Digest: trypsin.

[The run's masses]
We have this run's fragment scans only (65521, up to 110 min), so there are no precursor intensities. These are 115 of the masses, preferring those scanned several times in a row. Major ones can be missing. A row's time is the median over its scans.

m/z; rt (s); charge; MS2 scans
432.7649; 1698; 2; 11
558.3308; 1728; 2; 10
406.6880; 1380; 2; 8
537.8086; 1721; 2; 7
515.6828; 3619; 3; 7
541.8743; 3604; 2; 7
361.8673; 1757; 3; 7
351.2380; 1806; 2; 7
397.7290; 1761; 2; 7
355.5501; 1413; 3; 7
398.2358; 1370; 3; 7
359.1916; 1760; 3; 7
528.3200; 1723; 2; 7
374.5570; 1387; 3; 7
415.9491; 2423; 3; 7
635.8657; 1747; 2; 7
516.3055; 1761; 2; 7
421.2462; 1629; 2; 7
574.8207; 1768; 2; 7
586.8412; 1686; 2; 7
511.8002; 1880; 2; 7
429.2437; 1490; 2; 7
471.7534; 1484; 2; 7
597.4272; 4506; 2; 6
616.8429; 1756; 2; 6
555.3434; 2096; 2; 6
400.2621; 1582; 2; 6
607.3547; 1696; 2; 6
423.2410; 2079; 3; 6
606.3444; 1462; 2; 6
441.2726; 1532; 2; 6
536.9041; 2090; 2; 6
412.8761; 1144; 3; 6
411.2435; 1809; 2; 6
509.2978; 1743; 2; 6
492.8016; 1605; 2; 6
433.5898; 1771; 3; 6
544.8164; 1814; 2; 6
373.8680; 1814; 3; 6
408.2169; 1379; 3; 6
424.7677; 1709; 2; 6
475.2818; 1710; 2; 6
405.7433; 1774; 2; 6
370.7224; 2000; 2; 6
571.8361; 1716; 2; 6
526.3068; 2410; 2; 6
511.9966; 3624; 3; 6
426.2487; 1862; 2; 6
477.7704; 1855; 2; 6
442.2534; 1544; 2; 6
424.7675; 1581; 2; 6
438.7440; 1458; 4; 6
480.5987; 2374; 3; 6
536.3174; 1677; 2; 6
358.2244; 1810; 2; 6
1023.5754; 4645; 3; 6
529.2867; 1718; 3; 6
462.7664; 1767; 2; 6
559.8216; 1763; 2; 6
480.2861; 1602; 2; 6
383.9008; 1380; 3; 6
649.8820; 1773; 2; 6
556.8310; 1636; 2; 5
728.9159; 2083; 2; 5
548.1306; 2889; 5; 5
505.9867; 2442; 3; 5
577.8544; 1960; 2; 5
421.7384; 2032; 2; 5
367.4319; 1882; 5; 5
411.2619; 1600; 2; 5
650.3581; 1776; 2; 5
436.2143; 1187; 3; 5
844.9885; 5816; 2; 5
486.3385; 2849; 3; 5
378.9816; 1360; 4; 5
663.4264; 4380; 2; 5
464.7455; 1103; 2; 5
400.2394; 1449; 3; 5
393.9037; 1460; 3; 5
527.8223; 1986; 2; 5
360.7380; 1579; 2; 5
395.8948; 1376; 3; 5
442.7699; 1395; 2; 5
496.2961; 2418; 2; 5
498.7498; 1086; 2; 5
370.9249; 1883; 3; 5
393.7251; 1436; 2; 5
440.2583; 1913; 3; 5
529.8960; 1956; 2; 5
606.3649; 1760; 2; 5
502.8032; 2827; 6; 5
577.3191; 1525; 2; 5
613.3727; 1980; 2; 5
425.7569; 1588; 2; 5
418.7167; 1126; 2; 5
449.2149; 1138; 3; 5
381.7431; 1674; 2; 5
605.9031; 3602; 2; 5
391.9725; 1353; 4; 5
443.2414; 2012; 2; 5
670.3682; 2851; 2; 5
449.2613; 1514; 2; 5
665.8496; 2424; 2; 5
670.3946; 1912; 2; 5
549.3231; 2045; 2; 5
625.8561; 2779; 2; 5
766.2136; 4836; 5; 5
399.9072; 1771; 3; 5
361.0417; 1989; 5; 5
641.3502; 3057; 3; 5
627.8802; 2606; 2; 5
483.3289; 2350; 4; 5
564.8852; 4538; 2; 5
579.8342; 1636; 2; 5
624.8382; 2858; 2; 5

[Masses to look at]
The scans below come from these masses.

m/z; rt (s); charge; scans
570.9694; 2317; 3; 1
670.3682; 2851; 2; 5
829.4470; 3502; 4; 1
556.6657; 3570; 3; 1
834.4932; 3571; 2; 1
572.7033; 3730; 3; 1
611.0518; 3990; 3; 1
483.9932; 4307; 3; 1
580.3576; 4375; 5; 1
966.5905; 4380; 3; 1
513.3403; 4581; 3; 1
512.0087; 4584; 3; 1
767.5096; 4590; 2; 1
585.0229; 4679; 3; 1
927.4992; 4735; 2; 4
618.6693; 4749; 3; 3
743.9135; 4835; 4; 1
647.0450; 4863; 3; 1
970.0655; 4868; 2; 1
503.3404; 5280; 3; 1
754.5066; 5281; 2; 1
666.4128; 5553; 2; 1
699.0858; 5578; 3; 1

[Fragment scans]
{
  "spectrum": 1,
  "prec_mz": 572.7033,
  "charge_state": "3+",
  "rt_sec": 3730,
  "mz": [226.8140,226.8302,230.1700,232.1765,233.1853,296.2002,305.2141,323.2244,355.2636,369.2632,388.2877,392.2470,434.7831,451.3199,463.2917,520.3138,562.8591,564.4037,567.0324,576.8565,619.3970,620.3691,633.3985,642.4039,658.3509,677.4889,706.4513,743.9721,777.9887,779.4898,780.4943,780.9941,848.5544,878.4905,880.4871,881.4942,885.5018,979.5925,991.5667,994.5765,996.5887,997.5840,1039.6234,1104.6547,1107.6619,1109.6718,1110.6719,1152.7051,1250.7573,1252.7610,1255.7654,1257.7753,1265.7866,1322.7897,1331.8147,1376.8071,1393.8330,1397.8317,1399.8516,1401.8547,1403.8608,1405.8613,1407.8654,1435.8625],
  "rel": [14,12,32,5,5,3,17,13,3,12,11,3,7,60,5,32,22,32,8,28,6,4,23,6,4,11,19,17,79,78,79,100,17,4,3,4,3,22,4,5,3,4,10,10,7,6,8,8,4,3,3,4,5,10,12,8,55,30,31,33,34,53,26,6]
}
Interpreted peaks: 451.32 [y1 +K[TMTpro]]; 564.40 [y2 +L]; 677.49 [y3 +L]; 848.55 [y5 +GN]; 979.59 [y6 +M]; 369.26 [b1^2+ +[TMTpro]-K[TMTpro]]; 434.78 [b2^2+ +M]; 463.29 [b3^2+ +G]; 1039.62 [b4 +N]; 520.31 [b4^2+]; 1152.71 [b5 +L]; 576.86 [b5^2+]; 1265.79 [b6 +L]; 633.40 [b6^2+]; 567.03 [parent-NH3^3+]; 305.21 [whole tag]
Leading candidate: [TMTpro]-K[TMTpro]MGNLLK[TMTpro] (99%)

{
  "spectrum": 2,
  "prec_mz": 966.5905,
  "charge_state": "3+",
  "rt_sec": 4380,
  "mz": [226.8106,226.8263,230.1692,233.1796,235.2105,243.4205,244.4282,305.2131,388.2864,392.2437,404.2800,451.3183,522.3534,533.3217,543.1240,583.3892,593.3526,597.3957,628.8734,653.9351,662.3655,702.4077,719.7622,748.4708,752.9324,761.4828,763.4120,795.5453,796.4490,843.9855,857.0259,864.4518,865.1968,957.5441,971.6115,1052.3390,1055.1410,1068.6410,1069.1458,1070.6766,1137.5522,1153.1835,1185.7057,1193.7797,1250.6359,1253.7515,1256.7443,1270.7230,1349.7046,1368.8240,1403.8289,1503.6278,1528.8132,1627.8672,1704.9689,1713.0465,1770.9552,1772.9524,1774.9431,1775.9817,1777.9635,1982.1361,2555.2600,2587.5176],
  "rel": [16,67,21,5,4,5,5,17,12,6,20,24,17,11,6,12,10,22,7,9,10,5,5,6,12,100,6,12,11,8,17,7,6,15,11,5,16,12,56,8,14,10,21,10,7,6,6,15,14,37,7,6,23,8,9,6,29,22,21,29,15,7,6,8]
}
Interpreted peaks: 451.32 [y1 +K[TMTpro]]; 522.35 [y2 +A]; 761.48 [y5 +PAA]; 1193.78 [y6 +K[TMTpro]]; 597.40 [y6^2+]; 653.94 [y7^2+ +I]; 1713.05 [y11]; 857.03 [y11^2+]; 1253.75 [y15^2+]; 392.24 [b1 +[TMTpro]-S]; 971.61 [b3 +FK[TMTpro]]; 1070.68 [b4 +V]; 1185.71 [b5 +D]; 593.35 [b5^2+]; 1256.74 [b6 +A]; 628.87 [b6^2+]; 702.41 [b7^2+ +F]; 752.93 [b8^2+ +T]; 796.45 [b9^2+ +S]; 1704.97 [b10 +I]; 1069.15 [b11^2+ +K[TMTpro]]; 1153.18 [b13^2+ +PA]; 843.99 [b10-H2O^2+]; 305.21 [whole tag]
Leading candidate: [TMTpro]-SFK[TMTpro]VDAFTSIK[TMTpro]PAAAK[TMTpro] (99%)
Apparently also in the isolation window: [TMTpro]-VEETTSGEIVPVIVR [z=2] - 533.32 [b2]; 583.39 [y5]; 662.37 [b3]; 763.41 [b4]; 795.55 [y7]; 1068.64 [y10]; 1137.55 [b8]; 1250.64 [b9]; 1270.72 [y12]; 1349.70 [b10]; 1528.81 [y14]

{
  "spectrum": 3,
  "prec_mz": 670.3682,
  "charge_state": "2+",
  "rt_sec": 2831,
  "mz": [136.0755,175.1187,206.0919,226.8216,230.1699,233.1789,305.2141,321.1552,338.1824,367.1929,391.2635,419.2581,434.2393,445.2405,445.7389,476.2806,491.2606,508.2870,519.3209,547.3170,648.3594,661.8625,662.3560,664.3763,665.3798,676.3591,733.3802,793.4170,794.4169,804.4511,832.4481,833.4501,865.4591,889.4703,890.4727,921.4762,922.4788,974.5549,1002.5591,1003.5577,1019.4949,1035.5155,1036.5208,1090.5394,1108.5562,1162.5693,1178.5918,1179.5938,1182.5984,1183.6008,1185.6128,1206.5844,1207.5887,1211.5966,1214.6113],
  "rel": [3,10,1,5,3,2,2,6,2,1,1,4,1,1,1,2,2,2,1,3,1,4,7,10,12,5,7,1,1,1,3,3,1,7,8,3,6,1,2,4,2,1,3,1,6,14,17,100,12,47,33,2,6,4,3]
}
Interpreted peaks: 175.12 [y1 +R]; 338.18 [y2 +Y]; 508.29 [y4 +GL]; 664.38 [y6 +GV]; 793.42 [y7 +E]; 921.48 [y9 +GA]; 419.26 [b1 +[TMTpro]-N]; 476.28 [b2 +G]; 547.32 [b3 +A]; 676.36 [b4 +E]; 733.38 [b5 +G]; 832.45 [b6 +V]; 889.47 [b7 +G]; 1002.56 [b8 +L]; 321.16 [y2-NH3]; 434.24 [y3-NH3]; 491.26 [y4-NH3]; 391.26 [a1]; 519.32 [a3]; 648.36 [a4]; 804.45 [a6]; 974.55 [a8]; 661.86 [parent-NH3^2+]; 136.08 [imm. Y]; 305.21 [whole tag]; 890.47 [b7 13C]
Leading candidate: [TMTpro]-NGAEGVGLYR (99%)

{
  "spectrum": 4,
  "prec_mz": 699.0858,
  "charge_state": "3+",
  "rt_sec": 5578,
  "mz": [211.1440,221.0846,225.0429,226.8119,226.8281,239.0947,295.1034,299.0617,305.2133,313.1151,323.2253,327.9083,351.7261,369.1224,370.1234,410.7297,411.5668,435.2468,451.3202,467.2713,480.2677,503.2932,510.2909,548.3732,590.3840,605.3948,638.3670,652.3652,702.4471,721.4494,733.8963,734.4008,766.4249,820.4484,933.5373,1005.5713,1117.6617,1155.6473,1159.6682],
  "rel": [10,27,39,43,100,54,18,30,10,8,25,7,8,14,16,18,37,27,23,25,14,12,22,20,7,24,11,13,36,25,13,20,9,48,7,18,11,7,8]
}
Interpreted peaks: 451.32 [y1 +K[TMTpro]]; 548.37 [y2 +P]; 605.39 [y3 +G]; 702.45 [y4 +P]; 351.73 [y4^2+]; 820.45 [b4]; 933.54 [b5 +I]; 1117.66 [b7 +AL]; 305.21 [whole tag]
Leading candidate: [TMTpro]-SLWEIALLYPGPK[TMTpro] (99%)

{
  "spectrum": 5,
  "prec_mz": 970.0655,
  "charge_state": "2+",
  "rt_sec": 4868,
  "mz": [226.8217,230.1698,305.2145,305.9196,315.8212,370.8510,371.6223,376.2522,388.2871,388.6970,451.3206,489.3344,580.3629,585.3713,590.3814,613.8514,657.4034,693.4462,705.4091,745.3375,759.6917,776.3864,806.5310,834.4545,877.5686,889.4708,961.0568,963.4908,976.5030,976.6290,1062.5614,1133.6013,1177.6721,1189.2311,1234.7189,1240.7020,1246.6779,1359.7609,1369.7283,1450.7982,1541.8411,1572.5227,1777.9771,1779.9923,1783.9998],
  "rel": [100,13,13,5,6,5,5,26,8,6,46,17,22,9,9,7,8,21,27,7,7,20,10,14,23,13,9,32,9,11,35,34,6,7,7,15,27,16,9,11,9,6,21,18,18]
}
Interpreted peaks: 451.32 [y1 +K[TMTpro]]; 580.36 [y2 +E]; 693.45 [y3 +L]; 806.53 [y4 +L]; 877.57 [y5 +A]; 976.63 [y6 +V]; 1234.72 [y8 +EE]; 1450.80 [y10 +TD]; 376.25 [b1 +[TMTpro]-A]; 489.33 [b2 +L]; 590.38 [b3 +T]; 705.41 [b4 +D]; 834.45 [b5 +E]; 963.49 [b6 +E]; 1062.56 [b7 +V]; 1133.60 [b8 +A]; 1246.68 [b9 +L]; 1359.76 [b10 +L]; 961.06 [parent-H2O^2+]; 305.21 [whole tag]
Leading candidate: [TMTpro]-ALTDEEVALLEK[TMTpro] (99%)

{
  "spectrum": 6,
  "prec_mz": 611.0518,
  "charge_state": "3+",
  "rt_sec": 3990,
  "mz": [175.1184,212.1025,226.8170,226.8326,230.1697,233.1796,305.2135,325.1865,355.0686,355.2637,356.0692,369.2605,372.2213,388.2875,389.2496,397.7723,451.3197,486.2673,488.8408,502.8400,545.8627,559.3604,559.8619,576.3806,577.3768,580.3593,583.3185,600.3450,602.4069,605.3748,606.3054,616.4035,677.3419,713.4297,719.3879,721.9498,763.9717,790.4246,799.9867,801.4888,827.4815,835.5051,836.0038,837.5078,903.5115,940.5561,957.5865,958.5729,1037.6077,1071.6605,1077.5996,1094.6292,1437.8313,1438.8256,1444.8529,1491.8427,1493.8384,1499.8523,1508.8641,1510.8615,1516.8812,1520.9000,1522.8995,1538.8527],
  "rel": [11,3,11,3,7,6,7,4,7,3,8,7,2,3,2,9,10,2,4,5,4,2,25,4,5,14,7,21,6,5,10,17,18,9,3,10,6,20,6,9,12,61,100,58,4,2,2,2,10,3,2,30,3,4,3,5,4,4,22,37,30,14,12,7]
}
Interpreted peaks: 175.12 [y1 +R]; 389.25 [y3 +LT]; 600.35 [y5 +PN]; 713.43 [y6 +L]; 940.56 [y8 +LN]; 1037.61 [y9 +P]; 1094.63 [y10 +G]; 369.26 [b1^2+ +[TMTpro]-K[TMTpro]]; 397.77 [b2^2+ +G]; 502.84 [b4^2+ +PL]; 559.86 [b5^2+ +N]; 616.40 [b6^2+ +L]; 721.95 [b8^2+ +PN]; 372.22 [y3-NH3]; 486.27 [y4-NH3]; 583.32 [y5-NH3]; 1077.60 [y10-NH3]; 605.37 [parent-NH3^3+]; 325.19 [int PLN]; 305.21 [whole tag]
Leading candidate: [TMTpro]-K[TMTpro]GPLNLPNLTR (99%)

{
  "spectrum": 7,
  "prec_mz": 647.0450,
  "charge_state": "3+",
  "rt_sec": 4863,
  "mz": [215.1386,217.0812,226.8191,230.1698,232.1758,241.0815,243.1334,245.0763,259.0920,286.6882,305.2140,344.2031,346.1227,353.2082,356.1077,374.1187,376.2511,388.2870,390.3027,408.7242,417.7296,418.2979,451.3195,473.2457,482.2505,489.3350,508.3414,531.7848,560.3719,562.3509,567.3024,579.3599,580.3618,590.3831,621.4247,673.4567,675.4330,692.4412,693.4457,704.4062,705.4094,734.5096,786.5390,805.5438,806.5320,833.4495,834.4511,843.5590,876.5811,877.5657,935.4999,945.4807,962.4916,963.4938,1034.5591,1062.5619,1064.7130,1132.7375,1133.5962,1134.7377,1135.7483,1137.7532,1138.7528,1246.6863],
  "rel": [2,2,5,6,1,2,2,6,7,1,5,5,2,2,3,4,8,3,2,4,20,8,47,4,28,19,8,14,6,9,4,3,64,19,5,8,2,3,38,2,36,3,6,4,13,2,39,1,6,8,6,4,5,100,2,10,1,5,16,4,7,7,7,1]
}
The same neutral mass as scan 5, at another charge and at about the same time. Shared peaks include scan 5's b7, b8, b9, y1, y2, y3, y4 and y5.
Interpreted peaks: 451.32 [y1 +K[TMTpro]]; 580.36 [y2 +E]; 693.45 [y3 +L]; 806.53 [y4 +L]; 877.57 [y5 +A]; 376.25 [b1 +[TMTpro]-A]; 489.34 [b2 +L]; 590.38 [b3 +T]; 705.41 [b4 +D]; 834.45 [b5 +E]; 963.49 [b6 +E]; 1062.56 [b7 +V]; 1133.60 [b8 +A]; 1246.69 [b9 +L]; 562.35 [y2-H2O]; 675.43 [y3-H2O]; 945.48 [b6-H2O]; 935.50 [a6]; 215.14 [int LT]; 217.08 [int TD]; 241.08 [int EE-H2O]; 243.13 [int LE]; 245.08 [int DE]; 259.09 [int EE]; 346.12 [int TDE]; 356.11 [int DEE-H2O]; 374.12 [int DEE]; 305.21 [whole tag]
Leading candidate: [TMTpro]-ALTDEEVALLEK[TMTpro] (99%)
Apparently also in the isolation window: [TMTpro]-LAALIGK[TMTpro] [z=2] - 508.34 [y2]; 560.37 [b3]; 621.42 [y3]; 673.46 [b4]; 734.51 [y4]; 786.54 [b5]; 805.54 [y5]; 843.56 [b6]; 876.58 [y6]

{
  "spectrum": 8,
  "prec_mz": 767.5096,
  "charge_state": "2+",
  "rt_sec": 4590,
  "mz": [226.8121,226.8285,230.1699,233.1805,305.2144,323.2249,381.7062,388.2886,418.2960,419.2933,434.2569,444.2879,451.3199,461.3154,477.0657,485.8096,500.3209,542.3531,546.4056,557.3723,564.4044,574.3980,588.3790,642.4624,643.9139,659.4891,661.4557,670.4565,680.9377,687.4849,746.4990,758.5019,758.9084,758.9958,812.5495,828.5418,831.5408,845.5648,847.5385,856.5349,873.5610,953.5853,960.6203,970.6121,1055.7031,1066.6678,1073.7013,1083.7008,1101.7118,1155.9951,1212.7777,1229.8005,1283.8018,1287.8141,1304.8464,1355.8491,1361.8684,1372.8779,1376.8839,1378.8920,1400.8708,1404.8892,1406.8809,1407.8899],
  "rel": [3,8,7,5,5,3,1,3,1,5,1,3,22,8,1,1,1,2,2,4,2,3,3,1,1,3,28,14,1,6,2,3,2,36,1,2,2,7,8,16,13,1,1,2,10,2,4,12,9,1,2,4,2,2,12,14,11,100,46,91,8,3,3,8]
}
Interpreted peaks: 451.32 [y1 +K[TMTpro]]; 564.40 [y2 +I]; 661.46 [y3 +P]; 847.54 [y4 +W]; 960.62 [y5 +L]; 1073.70 [y6 +L]; 461.32 [b1 +[TMTpro]-R]; 574.40 [b2 +L]; 687.48 [b3 +L]; 873.56 [b4 +W]; 970.61 [b5 +P]; 485.81 [b5^2+]; 1083.70 [b6 +I]; 542.35 [b6^2+]; 557.37 [b2-NH3]; 670.46 [b3-NH3]; 856.53 [b4-NH3]; 953.59 [b5-NH3]; 1066.67 [b6-NH3]; 546.41 [a2]; 659.49 [a3]; 845.56 [a4]; 1055.70 [a6]; 758.50 [parent-H2O^2+]; 759.00 [parent-NH3^2+]; 305.21 [whole tag]
Leading candidate: [TMTpro]-RLLWPIK[TMTpro] (99%)

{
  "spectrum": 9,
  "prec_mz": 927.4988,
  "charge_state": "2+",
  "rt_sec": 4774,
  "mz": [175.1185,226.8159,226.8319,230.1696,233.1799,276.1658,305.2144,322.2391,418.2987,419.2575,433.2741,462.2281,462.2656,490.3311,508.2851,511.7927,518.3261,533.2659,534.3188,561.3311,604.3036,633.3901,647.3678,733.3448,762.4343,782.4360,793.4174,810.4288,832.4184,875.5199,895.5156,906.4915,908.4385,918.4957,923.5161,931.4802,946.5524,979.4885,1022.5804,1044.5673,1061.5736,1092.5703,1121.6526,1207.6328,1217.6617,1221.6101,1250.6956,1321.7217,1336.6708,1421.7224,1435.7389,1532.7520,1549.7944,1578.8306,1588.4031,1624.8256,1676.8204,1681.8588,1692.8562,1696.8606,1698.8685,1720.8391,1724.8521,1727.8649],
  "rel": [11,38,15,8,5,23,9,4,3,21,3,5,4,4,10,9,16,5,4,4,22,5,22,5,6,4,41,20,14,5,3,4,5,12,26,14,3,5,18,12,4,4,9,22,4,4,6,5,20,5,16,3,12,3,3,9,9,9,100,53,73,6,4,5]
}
Interpreted peaks: 175.12 [y1 +R]; 276.17 [y2 +T]; 462.23 [y4 +GE]; 533.27 [y5 +A]; 604.30 [y6 +A]; 733.34 [y7 +E]; 832.42 [y8 +V]; 931.48 [y9 +V]; 1044.57 [y10 +L]; 1207.63 [y11 +Y]; 1336.67 [y12 +E]; 1435.74 [y13 +V]; 419.26 [b1 +[TMTpro]-N]; 518.33 [b2 +V]; 647.37 [b3 +E]; 810.43 [b4 +Y]; 923.52 [b5 +L]; 1022.58 [b6 +V]; 1121.65 [b7 +V]; 1250.70 [b8 +E]; 1321.72 [b9 +A]; 1578.83 [b12 +AGE]; 906.49 [b5-NH3]; 490.33 [a2]; 782.44 [a4]; 895.52 [a5]; 918.50 [parent-H2O^2+]; 305.21 [whole tag]
Leading candidate: [TMTpro]-NVEYLVVEAAGETR (99%)

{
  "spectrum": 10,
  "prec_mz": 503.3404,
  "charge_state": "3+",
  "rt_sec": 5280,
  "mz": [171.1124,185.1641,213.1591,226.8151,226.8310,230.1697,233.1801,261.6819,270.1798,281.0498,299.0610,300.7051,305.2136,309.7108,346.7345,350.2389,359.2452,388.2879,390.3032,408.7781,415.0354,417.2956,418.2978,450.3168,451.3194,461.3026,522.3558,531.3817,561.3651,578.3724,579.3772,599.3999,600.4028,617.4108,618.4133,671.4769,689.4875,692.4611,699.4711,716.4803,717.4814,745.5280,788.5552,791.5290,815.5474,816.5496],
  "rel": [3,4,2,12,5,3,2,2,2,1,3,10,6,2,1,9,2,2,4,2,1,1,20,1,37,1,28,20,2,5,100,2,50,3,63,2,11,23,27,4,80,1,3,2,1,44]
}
Interpreted peaks: 451.32 [y1 +K[TMTpro]]; 522.36 [y2 +A]; 261.68 [y2^2+]; 579.38 [y3 +G]; 692.46 [y4 +L]; 346.73 [y4^2+]; 791.53 [y5 +V]; 418.30 [b1 +[TMTpro]-L]; 531.38 [b2 +I]; 618.41 [b3 +S]; 717.48 [b4 +V]; 816.55 [b5 +V]; 561.37 [y3-H2O]; 600.40 [b3-H2O]; 699.47 [b4-H2O]; 390.30 [a1]; 689.49 [a4]; 788.56 [a5]; 171.11 [int LG]; 185.16 [int VL-CO]; 213.16 [int VL]; 270.18 [int VLG]; 305.21 [whole tag]
Leading candidate: [TMTpro]-LISVVLGAK[TMTpro] (99%)

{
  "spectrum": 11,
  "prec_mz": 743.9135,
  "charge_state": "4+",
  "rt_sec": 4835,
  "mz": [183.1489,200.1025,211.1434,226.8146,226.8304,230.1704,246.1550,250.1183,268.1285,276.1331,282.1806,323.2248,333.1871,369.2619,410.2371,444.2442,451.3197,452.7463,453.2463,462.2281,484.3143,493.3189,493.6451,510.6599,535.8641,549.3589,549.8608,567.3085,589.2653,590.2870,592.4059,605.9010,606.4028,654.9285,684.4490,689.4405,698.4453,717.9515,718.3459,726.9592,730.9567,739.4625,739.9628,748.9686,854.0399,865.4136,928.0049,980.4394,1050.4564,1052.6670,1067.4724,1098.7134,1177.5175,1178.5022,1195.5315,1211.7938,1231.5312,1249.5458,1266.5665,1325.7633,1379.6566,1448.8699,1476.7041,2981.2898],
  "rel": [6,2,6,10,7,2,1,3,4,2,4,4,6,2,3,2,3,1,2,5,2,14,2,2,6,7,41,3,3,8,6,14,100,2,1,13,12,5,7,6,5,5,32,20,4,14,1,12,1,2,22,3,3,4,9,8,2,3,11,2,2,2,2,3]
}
Interpreted peaks: 246.16 [y2 +AR]; 333.19 [y3 +S]; 462.23 [y4 +E]; 590.29 [y5 +Q]; 718.35 [y6 +Q]; 865.41 [y7 +F]; 980.44 [y8 +D]; 1067.47 [y9 +S]; 1195.53 [y10 +Q]; 1266.57 [y11 +A]; 1379.66 [y12 +L]; 1476.70 [y13 +P]; 369.26 [b1^2+ +[TMTpro]-K[TMTpro]]; 493.32 [b3^2+ +FT]; 1098.71 [b4 +L]; 549.86 [b4^2+]; 1211.79 [b5 +L]; 606.40 [b5^2+]; 654.93 [b6^2+ +P]; 698.45 [b7^2+ +S]; 748.97 [b8^2+ +T]; 854.04 [b10^2+ +PL]; 1177.52 [y10-H2O]; 1178.50 [y10-NH3]; 589.27 [y10-H2O^2+]; 1249.55 [y11-NH3]; 484.31 [b3-H2O^2+]; 689.44 [b7-H2O^2+]; 739.96 [b8-H2O^2+]; 183.15 [int LP-CO]; 200.10 [int AQ]; 211.14 [int LP]; 276.13 [int FQ]; 282.18 [int PLA]; 410.24 [int PLAQ]; 567.31 [int PSTPLA]
Leading candidate: [TMTpro]-K[TMTpro]FTLLPSTPLAQSDFQQESAR (99%)

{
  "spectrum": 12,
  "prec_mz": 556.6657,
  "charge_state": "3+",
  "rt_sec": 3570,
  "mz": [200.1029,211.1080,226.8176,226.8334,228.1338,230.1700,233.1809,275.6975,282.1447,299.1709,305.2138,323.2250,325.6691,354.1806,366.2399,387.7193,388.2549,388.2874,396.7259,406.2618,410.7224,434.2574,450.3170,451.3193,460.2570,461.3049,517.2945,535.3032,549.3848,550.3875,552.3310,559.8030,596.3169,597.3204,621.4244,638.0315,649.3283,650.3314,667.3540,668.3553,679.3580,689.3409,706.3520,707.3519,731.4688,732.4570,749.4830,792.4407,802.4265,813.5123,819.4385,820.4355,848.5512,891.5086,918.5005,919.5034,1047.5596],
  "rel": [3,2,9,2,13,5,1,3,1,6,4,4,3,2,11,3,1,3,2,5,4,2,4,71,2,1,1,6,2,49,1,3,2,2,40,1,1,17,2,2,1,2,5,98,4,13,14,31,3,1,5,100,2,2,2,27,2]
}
Interpreted peaks: 451.32 [y1 +K[TMTpro]]; 550.39 [y2 +V]; 275.70 [y2^2+]; 621.42 [y3 +A]; 749.48 [y4 +Q]; 848.55 [y5 +V]; 406.26 [b1 +[TMTpro]-T]; 535.30 [b2 +E]; 650.33 [b3 +D]; 707.35 [b4 +G]; 820.44 [b5 +I]; 919.50 [b6 +V]; 1047.56 [b7 +Q]; 731.47 [y4-H2O]; 732.46 [y4-NH3]; 517.29 [b2-H2O]; 689.34 [b4-H2O]; 802.43 [b5-H2O]; 679.36 [a4]; 792.44 [a5]; 891.51 [a6]; 200.10 [int QA]; 228.13 [int VQ]; 299.17 [int VQA]; 305.21 [whole tag]
Leading candidate: [TMTpro]-TEDGIVQAVK[TMTpro] (99%)

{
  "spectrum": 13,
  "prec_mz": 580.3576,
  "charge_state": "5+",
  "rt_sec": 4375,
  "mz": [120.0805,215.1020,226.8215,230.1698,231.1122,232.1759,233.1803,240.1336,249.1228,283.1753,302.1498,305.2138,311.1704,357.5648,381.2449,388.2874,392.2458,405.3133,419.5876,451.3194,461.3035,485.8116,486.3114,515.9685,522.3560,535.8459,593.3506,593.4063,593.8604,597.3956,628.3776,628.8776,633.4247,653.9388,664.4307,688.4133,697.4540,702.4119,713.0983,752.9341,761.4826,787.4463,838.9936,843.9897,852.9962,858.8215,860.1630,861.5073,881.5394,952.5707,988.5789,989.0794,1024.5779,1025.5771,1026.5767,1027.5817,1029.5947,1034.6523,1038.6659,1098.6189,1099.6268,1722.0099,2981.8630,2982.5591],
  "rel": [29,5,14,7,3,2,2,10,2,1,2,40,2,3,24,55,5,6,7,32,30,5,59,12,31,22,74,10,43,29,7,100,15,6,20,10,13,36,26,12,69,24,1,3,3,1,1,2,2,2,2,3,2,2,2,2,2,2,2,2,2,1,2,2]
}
The same neutral mass as scan 2, in a different charge state and at about the same time. Recurring here: that scan's b6^2+, b7^2+, b8^2+, y1, y2, y5, y6^2+ and y7^2+.
Interpreted peaks: 451.32 [y1 +K[TMTpro]]; 522.36 [y2 +A]; 664.43 [y4 +AA]; 761.48 [y5 +P]; 381.24 [y5^2+]; 597.40 [y6^2+ +K[TMTpro]]; 653.94 [y7^2+ +I]; 697.45 [y8^2+ +S]; 392.25 [b1 +[TMTpro]-S]; 486.31 [b3^2+ +FK[TMTpro]]; 535.85 [b4^2+ +V]; 628.88 [b6^2+ +DA]; 702.41 [b7^2+ +F]; 752.93 [b8^2+ +T]; 853.00 [b10^2+ +SI]; 713.10 [b11^3+ +K[TMTpro]]; 787.45 [b9-H2O^2+]; 843.99 [b10-H2O^2+]; 215.10 [int VD]; 231.11 [int FT-H2O]; 240.13 [int PAA]; 249.12 [int FT]; 311.17 [int PAAA]; 633.42 [int SIK[TMTpro]]; 120.08 [imm. F]; 305.21 [whole tag]
Leading candidate: [TMTpro]-SFK[TMTpro]VDAFTSIK[TMTpro]PAAAK[TMTpro] (99%)

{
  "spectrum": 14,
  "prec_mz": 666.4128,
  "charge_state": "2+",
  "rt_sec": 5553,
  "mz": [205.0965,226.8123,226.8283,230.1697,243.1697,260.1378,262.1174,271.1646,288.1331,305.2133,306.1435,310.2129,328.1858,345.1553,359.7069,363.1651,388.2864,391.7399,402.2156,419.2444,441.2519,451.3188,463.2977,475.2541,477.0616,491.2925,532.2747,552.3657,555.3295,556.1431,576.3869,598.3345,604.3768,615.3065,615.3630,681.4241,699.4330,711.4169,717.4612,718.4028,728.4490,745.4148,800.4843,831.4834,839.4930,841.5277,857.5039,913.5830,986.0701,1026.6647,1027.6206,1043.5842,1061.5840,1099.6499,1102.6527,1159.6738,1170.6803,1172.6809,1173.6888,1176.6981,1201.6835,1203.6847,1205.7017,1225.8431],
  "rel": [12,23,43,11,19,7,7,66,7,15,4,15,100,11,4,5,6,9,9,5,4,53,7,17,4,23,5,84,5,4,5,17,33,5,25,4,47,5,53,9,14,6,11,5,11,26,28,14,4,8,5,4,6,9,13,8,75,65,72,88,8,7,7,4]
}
Interpreted peaks: 419.24 [y3 +LMR]; 615.36 [y5 +PV]; 728.45 [y6 +L]; 841.53 [y7 +L]; 491.29 [b1 +[TMTpro]-W]; 604.38 [b2 +L]; 717.46 [b3 +L]; 913.58 [b5 +PV]; 1026.66 [b6 +L]; 402.22 [y3-NH3]; 598.33 [y5-NH3]; 711.42 [y6-NH3]; 463.30 [a1]; 576.39 [a2]; 305.21 [whole tag]
Leading candidate: [TMTpro]-WLLPVLMR (98%)

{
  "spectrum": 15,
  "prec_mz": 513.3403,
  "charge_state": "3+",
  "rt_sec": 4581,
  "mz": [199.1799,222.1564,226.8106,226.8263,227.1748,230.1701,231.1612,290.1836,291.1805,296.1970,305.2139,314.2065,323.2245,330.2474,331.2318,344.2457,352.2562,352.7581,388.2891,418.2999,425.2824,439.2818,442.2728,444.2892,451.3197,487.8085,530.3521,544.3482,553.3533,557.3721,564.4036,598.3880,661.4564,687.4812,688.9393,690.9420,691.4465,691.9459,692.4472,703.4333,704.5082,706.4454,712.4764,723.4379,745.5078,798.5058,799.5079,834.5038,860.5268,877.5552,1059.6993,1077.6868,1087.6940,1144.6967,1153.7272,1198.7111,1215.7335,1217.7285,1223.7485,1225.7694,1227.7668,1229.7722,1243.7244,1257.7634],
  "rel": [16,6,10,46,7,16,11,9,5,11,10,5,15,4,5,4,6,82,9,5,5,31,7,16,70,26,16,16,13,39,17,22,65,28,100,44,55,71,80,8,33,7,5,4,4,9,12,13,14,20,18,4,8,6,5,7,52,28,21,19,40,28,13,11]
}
Compared with scan 8, this peptide measures about 3.99 Da heavier. The peaks in common include that scan's b3, y1, y2 and y3. Moved by the same mass, divided by the ion's charge: that scan's b4 to 877.56, b5^2+ to 487.81, b6 to 1087.69, b6^2+ to 544.35.
Interpreted peaks: 451.32 [y1 +K[TMTpro]]; 564.40 [y2 +I]; 661.46 [y3 +P]; 331.23 [y3^2+]; 231.16 [b1^2+ +[TMTpro]-R]; 687.48 [b3 +LL]; 344.25 [b3^2+]; 877.56 [b4 +W[Trp->Kynurenin]]; 439.28 [b4^2+]; 487.81 [b5^2+ +P]; 1087.69 [b6 +I]; 544.35 [b6^2+]; 834.50 [y4-NH3]; 557.37 [b2-NH3]; 860.53 [b4-NH3]; 1059.70 [a6]; 305.21 [whole tag]
Leading candidate: [TMTpro]-RLLW[Trp->Kynurenin]PIK[TMTpro] (90%)

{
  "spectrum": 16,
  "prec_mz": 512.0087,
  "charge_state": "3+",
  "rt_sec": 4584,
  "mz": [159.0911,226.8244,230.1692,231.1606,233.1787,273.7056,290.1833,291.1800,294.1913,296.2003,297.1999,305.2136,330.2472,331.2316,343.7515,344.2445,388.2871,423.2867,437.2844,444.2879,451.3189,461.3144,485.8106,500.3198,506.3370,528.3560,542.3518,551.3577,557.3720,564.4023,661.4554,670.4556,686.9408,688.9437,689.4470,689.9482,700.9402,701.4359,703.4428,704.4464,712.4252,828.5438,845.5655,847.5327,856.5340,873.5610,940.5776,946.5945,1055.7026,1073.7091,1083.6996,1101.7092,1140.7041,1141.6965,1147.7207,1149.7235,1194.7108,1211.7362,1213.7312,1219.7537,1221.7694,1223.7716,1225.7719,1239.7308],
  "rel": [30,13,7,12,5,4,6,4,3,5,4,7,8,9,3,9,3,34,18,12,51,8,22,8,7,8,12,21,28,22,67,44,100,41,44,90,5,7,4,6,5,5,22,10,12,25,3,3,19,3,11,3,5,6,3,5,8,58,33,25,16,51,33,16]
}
The same neutral mass as scan 8, in a different charge state and at about the same time. Recurring here: scan 8's b5^2+, b6, b6^2+, y1, y2, y3, y4 and y6.
Interpreted peaks: 451.32 [y1 +K[TMTpro]]; 564.40 [y2 +I]; 661.46 [y3 +P]; 331.23 [y3^2+]; 847.53 [y4 +W]; 1073.71 [y6 +LL]; 461.31 [b1 +[TMTpro]-R]; 231.16 [b1^2+]; 344.24 [b3^2+ +LL]; 873.56 [b4 +W]; 437.28 [b4^2+]; 485.81 [b5^2+ +P]; 1083.70 [b6 +I]; 542.35 [b6^2+]; 557.37 [b2-NH3]; 670.46 [b3-NH3]; 856.53 [b4-NH3]; 845.57 [a4]; 1055.70 [a6]; 506.34 [parent-NH3^3+]; 159.09 [imm. W]; 305.21 [whole tag]
Leading candidate: [TMTpro]-RLLWPIK[TMTpro] (99%)

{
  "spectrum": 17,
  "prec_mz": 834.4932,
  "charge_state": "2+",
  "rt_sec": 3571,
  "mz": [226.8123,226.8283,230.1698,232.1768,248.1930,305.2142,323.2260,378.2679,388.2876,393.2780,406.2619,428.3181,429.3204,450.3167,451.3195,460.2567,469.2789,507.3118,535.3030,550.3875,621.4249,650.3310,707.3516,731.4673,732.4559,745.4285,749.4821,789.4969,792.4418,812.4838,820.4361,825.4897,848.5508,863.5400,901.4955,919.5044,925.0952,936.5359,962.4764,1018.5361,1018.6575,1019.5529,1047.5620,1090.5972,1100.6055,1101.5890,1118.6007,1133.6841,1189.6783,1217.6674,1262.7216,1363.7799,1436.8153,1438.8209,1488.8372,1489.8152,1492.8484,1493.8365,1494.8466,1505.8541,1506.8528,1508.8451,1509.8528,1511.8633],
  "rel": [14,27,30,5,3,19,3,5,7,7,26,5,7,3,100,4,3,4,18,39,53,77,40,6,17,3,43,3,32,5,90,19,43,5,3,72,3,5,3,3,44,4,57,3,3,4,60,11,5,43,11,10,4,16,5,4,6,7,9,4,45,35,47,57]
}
Same neutral mass as scan 12, at another charge and at about the same time. The peaks in common include that scan's b5, b6, b7, y1, y2, y3, y4 and y5.
Interpreted peaks: 451.32 [y1 +K[TMTpro]]; 550.39 [y2 +V]; 621.42 [y3 +A]; 749.48 [y4 +Q]; 848.55 [y5 +V]; 1018.66 [y7 +GI]; 1133.68 [y8 +D]; 1262.72 [y9 +E]; 406.26 [b1 +[TMTpro]-T]; 535.30 [b2 +E]; 650.33 [b3 +D]; 707.35 [b4 +G]; 820.44 [b5 +I]; 919.50 [b6 +V]; 1047.56 [b7 +Q]; 1118.60 [b8 +A]; 1217.67 [b9 +V]; 731.47 [y4-H2O]; 732.46 [y4-NH3]; 901.50 [b6-H2O]; 378.27 [a1]; 507.31 [a2]; 792.44 [a5]; 1189.68 [a9]; 825.49 [parent-H2O^2+]; 305.21 [whole tag]
Leading candidate: [TMTpro]-TEDGIVQAVK[TMTpro] (99%)

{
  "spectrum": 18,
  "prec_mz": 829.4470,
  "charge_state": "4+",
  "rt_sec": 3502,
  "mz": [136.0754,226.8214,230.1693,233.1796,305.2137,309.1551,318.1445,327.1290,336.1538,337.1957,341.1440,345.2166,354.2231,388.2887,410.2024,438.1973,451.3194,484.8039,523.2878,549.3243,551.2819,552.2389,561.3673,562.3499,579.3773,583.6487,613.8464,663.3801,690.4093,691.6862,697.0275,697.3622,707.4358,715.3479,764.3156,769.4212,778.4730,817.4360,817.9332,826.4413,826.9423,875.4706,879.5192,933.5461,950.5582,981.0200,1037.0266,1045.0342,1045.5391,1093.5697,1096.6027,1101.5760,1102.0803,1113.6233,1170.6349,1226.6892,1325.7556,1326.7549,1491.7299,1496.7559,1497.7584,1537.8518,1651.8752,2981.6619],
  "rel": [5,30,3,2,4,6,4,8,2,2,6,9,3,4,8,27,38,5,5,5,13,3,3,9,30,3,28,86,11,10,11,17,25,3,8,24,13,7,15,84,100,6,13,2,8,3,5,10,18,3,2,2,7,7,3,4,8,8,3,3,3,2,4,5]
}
Interpreted peaks: 451.32 [y1 +K[TMTpro]]; 579.38 [y2 +Q]; 707.44 [y3 +Q]; 354.22 [y3^2+]; 778.47 [y4 +A]; 879.52 [y5 +T]; 950.56 [y6 +A]; 1113.62 [y7 +Y]; 484.80 [b4^2+]; 549.32 [b5^2+ +E]; 1226.69 [b6 +E]; 613.85 [b6^2+]; 1325.76 [b7 +V]; 663.38 [b7^2+]; 769.42 [b9^2+ +PD]; 1651.88 [b10 +N]; 826.44 [b10^2+]; 1045.03 [b14^2+]; 1101.58 [b15^2+ +I]; 561.37 [y2-H2O]; 562.35 [y2-NH3]; 690.41 [y3-NH3]; 1096.60 [y7-NH3]; 817.44 [b10-H2O^2+]; 817.93 [b10-NH3^2+]; 309.16 [int NPP]; 318.14 [int YAT-H2O]; 327.13 [int PDN]; 336.15 [int YAT]; 341.14 [int PNE]; 438.20 [int PPNE]; 551.28 [int PPNEI]; 136.08 [imm. Y]; 305.21 [whole tag]; 826.94 [b10^2+ 13C]; 1045.54 [b14^2+ 13C]; 1326.75 [b7 13C]
Leading candidate: [TMTpro]-SGSK[TMTpro]EEVPDNPPNEIYATAQQK[TMTpro] (99%)

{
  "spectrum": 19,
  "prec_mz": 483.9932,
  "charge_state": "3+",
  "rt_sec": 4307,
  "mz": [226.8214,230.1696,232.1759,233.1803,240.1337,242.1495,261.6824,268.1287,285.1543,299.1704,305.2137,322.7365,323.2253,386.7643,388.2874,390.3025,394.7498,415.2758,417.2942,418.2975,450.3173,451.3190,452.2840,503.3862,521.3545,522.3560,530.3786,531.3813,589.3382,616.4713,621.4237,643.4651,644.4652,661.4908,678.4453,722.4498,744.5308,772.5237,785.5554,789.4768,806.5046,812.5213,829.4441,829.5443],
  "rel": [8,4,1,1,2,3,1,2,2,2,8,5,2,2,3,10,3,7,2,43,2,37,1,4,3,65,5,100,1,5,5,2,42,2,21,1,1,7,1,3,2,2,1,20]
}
Interpreted peaks: 451.32 [y1 +K[TMTpro]]; 522.36 [y2 +A]; 261.68 [y2^2+]; 621.42 [y3 +V]; 678.45 [y4 +G]; 806.50 [y5 +Q]; 418.30 [b1 +[TMTpro]-I]; 531.38 [b2 +L]; 644.47 [b3 +I]; 772.52 [b4 +Q]; 829.54 [b5 +G]; 789.48 [y5-NH3]; 812.52 [b5-NH3]; 390.30 [a1]; 503.39 [a2]; 616.47 [a3]; 744.53 [a4]; 242.15 [int IQ]; 285.15 [int QGV]; 299.17 [int IQG]; 305.21 [whole tag]
Leading candidate: [TMTpro]-ILIQGVAK[TMTpro] (99%)

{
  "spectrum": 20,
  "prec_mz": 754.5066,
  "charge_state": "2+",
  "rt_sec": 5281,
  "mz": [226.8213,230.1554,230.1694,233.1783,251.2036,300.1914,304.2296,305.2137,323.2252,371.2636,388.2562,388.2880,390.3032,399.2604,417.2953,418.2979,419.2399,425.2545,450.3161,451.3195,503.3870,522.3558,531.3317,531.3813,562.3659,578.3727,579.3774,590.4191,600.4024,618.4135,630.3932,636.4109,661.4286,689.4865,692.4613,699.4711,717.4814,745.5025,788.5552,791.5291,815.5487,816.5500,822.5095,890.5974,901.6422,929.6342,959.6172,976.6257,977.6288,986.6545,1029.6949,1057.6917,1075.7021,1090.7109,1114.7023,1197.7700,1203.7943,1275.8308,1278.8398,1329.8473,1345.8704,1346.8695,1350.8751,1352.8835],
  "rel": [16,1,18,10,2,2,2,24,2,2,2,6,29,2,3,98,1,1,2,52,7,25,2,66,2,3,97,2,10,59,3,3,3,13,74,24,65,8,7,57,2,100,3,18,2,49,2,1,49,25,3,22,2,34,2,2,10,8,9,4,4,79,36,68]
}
Same neutral mass as scan 10, in a different charge state and at about the same time. Recurring here: scan 10's b3, b4, b5, y1, y2, y3, y4 and y5.
Interpreted peaks: 451.32 [y1 +K[TMTpro]]; 522.36 [y2 +A]; 579.38 [y3 +G]; 692.46 [y4 +L]; 791.53 [y5 +V]; 890.60 [y6 +V]; 977.63 [y7 +S]; 1090.71 [y8 +I]; 418.30 [b1 +[TMTpro]-L]; 531.38 [b2 +I]; 618.41 [b3 +S]; 717.48 [b4 +V]; 816.55 [b5 +V]; 929.63 [b6 +L]; 986.65 [b7 +G]; 1057.69 [b8 +A]; 959.62 [y7-H2O]; 600.40 [b3-H2O]; 699.47 [b4-H2O]; 390.30 [a1]; 503.39 [a2]; 590.42 [a3]; 689.49 [a4]; 788.56 [a5]; 901.64 [a6]; 1029.69 [a8]; 745.50 [parent-H2O^2+]; 300.19 [int ISV]; 399.26 [int ISVV]; 305.21 [whole tag]
Leading candidate: [TMTpro]-LISVVLGAK[TMTpro] (99%)

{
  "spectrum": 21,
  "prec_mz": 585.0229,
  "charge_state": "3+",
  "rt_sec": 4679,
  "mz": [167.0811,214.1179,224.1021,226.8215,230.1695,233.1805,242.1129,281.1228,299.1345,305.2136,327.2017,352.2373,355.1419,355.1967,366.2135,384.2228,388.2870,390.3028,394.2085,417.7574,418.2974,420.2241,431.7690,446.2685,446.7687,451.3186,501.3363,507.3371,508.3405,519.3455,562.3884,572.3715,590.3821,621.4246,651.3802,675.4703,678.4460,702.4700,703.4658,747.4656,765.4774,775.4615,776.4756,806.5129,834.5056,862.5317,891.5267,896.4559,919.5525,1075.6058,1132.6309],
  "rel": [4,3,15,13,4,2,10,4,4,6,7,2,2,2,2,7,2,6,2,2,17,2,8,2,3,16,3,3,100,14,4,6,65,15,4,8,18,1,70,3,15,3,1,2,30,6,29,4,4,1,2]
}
Interpreted peaks: 451.32 [y1 +K[TMTpro]]; 508.34 [y2 +G]; 621.42 [y3 +I]; 678.45 [y4 +G]; 765.48 [y5 +S]; 862.53 [y6 +P]; 431.77 [y6^2+]; 919.55 [y7 +G]; 418.30 [b1 +[TMTpro]-I]; 519.35 [b2 +T]; 590.38 [b3 +A]; 703.47 [b4 +I]; 834.51 [b5 +M]; 891.53 [b6 +G]; 1075.61 [b8 +PS]; 1132.63 [b9 +G]; 747.47 [y5-H2O]; 501.34 [b2-H2O]; 572.37 [b3-H2O]; 390.30 [a1]; 562.39 [a3]; 675.47 [a4]; 806.51 [a5]; 224.10 [int GPS-H2O]; 242.11 [int GPS]; 299.13 [int GPSG]; 355.20 [int PSGI]; 305.21 [whole tag]
Leading candidate: [TMTpro]-ITAIMGPSGIGK[TMTpro] (99%)

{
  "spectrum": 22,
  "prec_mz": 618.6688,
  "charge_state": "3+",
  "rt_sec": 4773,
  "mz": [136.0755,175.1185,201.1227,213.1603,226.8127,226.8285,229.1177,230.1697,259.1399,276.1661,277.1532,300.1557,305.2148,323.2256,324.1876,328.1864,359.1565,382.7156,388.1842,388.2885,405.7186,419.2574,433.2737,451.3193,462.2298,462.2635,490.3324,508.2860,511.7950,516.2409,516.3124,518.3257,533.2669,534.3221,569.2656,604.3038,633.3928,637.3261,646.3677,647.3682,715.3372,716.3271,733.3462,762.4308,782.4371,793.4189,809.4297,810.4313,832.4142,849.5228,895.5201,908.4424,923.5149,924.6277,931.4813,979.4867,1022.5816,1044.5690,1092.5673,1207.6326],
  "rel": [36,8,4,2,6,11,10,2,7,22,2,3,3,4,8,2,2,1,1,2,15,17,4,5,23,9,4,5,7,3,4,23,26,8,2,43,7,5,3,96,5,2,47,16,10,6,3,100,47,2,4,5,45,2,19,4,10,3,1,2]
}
Same neutral mass as scan 9, in a different charge state and at about the same time. Shared peaks include scan 9's y4, y5, y6, y7, y8, y9, y10 and y11.
Interpreted peaks: 175.12 [y1 +R]; 276.17 [y2 +T]; 462.23 [y4 +GE]; 533.27 [y5 +A]; 604.30 [y6 +A]; 733.35 [y7 +E]; 832.41 [y8 +V]; 931.48 [y9 +V]; 1044.57 [y10 +L]; 1207.63 [y11 +Y]; 419.26 [b1 +[TMTpro]-N]; 518.33 [b2 +V]; 647.37 [b3 +E]; 810.43 [b4 +Y]; 923.51 [b5 +L]; 1022.58 [b6 +V]; 259.14 [y2-NH3]; 388.18 [y3-NH3]; 516.24 [y5-NH3]; 715.34 [y7-H2O]; 490.33 [a2]; 782.44 [a4]; 895.52 [a5]; 201.12 [int VE-CO]; 213.16 [int LV]; 229.12 [int VE]; 277.15 [int YL]; 300.16 [int VEA]; 328.19 [int VVE]; 359.16 [int AGET]; 136.08 [imm. Y]; 305.21 [whole tag]
Leading candidate: [TMTpro]-NVEYLVVEAAGETR (99%)

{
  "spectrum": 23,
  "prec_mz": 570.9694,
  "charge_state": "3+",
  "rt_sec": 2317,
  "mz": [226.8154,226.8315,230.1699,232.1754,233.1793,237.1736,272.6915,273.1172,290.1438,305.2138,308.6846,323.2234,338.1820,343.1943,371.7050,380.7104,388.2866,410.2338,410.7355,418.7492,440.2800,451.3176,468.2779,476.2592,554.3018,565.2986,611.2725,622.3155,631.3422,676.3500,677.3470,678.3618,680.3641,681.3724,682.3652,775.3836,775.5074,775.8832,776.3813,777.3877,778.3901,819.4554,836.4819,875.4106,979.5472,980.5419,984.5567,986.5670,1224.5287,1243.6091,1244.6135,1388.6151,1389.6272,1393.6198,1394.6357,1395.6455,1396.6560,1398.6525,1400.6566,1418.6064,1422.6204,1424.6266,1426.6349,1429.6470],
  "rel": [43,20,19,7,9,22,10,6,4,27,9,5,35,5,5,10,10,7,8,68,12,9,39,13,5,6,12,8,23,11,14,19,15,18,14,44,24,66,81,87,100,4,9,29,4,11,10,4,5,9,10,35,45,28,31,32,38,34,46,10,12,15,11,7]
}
Interpreted peaks: 290.14 [y2 +DR]; 836.48 [y4 +NK[TMTpro]]; 418.75 [y4^2+]; 476.26 [y5^2+ +D]; 1243.61 [y7 +YE]; 622.32 [y7^2+]; 468.28 [b1 +[TMTpro]-Y]; 631.34 [b2 +Y]; 875.41 [b4 +ED]; 273.12 [y2-NH3]; 819.46 [y4-NH3]; 410.23 [y4-NH3^2+]; 440.28 [a1]; 565.30 [parent-NH3^3+]; 305.21 [whole tag]; 1244.61 [y7 13C]
Leading candidate: [TMTpro]-YYEDNK[TMTpro]DR (99%)

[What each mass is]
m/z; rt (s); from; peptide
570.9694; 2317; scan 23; [TMTpro]-YYEDNK[TMTpro]DR
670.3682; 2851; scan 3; [TMTpro]-NGAEGVGLYR
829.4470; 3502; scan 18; [TMTpro]-SGSK[TMTpro]EEVPDNPPNEIYATAQQK[TMTpro]
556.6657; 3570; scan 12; [TMTpro]-TEDGIVQAVK[TMTpro]
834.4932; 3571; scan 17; [TMTpro]-TEDGIVQAVK[TMTpro]
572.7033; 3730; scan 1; [TMTpro]-K[TMTpro]MGNLLK[TMTpro]
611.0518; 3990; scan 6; [TMTpro]-K[TMTpro]GPLNLPNLTR
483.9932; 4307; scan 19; [TMTpro]-ILIQGVAK[TMTpro]
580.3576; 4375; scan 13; [TMTpro]-SFK[TMTpro]VDAFTSIK[TMTpro]PAAAK[TMTpro]
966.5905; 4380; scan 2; [TMTpro]-SFK[TMTpro]VDAFTSIK[TMTpro]PAAAK[TMTpro]
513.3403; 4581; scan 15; [TMTpro]-RLLW[Trp->Kynurenin]PIK[TMTpro]
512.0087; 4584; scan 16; [TMTpro]-RLLWPIK[TMTpro]
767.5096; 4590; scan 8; [TMTpro]-RLLWPIK[TMTpro]
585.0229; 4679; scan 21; [TMTpro]-ITAIMGPSGIGK[TMTpro]
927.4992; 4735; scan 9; [TMTpro]-NVEYLVVEAAGETR
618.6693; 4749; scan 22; [TMTpro]-NVEYLVVEAAGETR
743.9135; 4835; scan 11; [TMTpro]-K[TMTpro]FTLLPSTPLAQSDFQQESAR
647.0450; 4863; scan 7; [TMTpro]-ALTDEEVALLEK[TMTpro]
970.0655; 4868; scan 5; [TMTpro]-ALTDEEVALLEK[TMTpro]
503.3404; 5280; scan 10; [TMTpro]-LISVVLGAK[TMTpro]
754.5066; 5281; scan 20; [TMTpro]-LISVVLGAK[TMTpro]
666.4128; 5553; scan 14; [TMTpro]-WLLPVLMR
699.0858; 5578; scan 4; [TMTpro]-SLWEIALLYPGPK[TMTpro]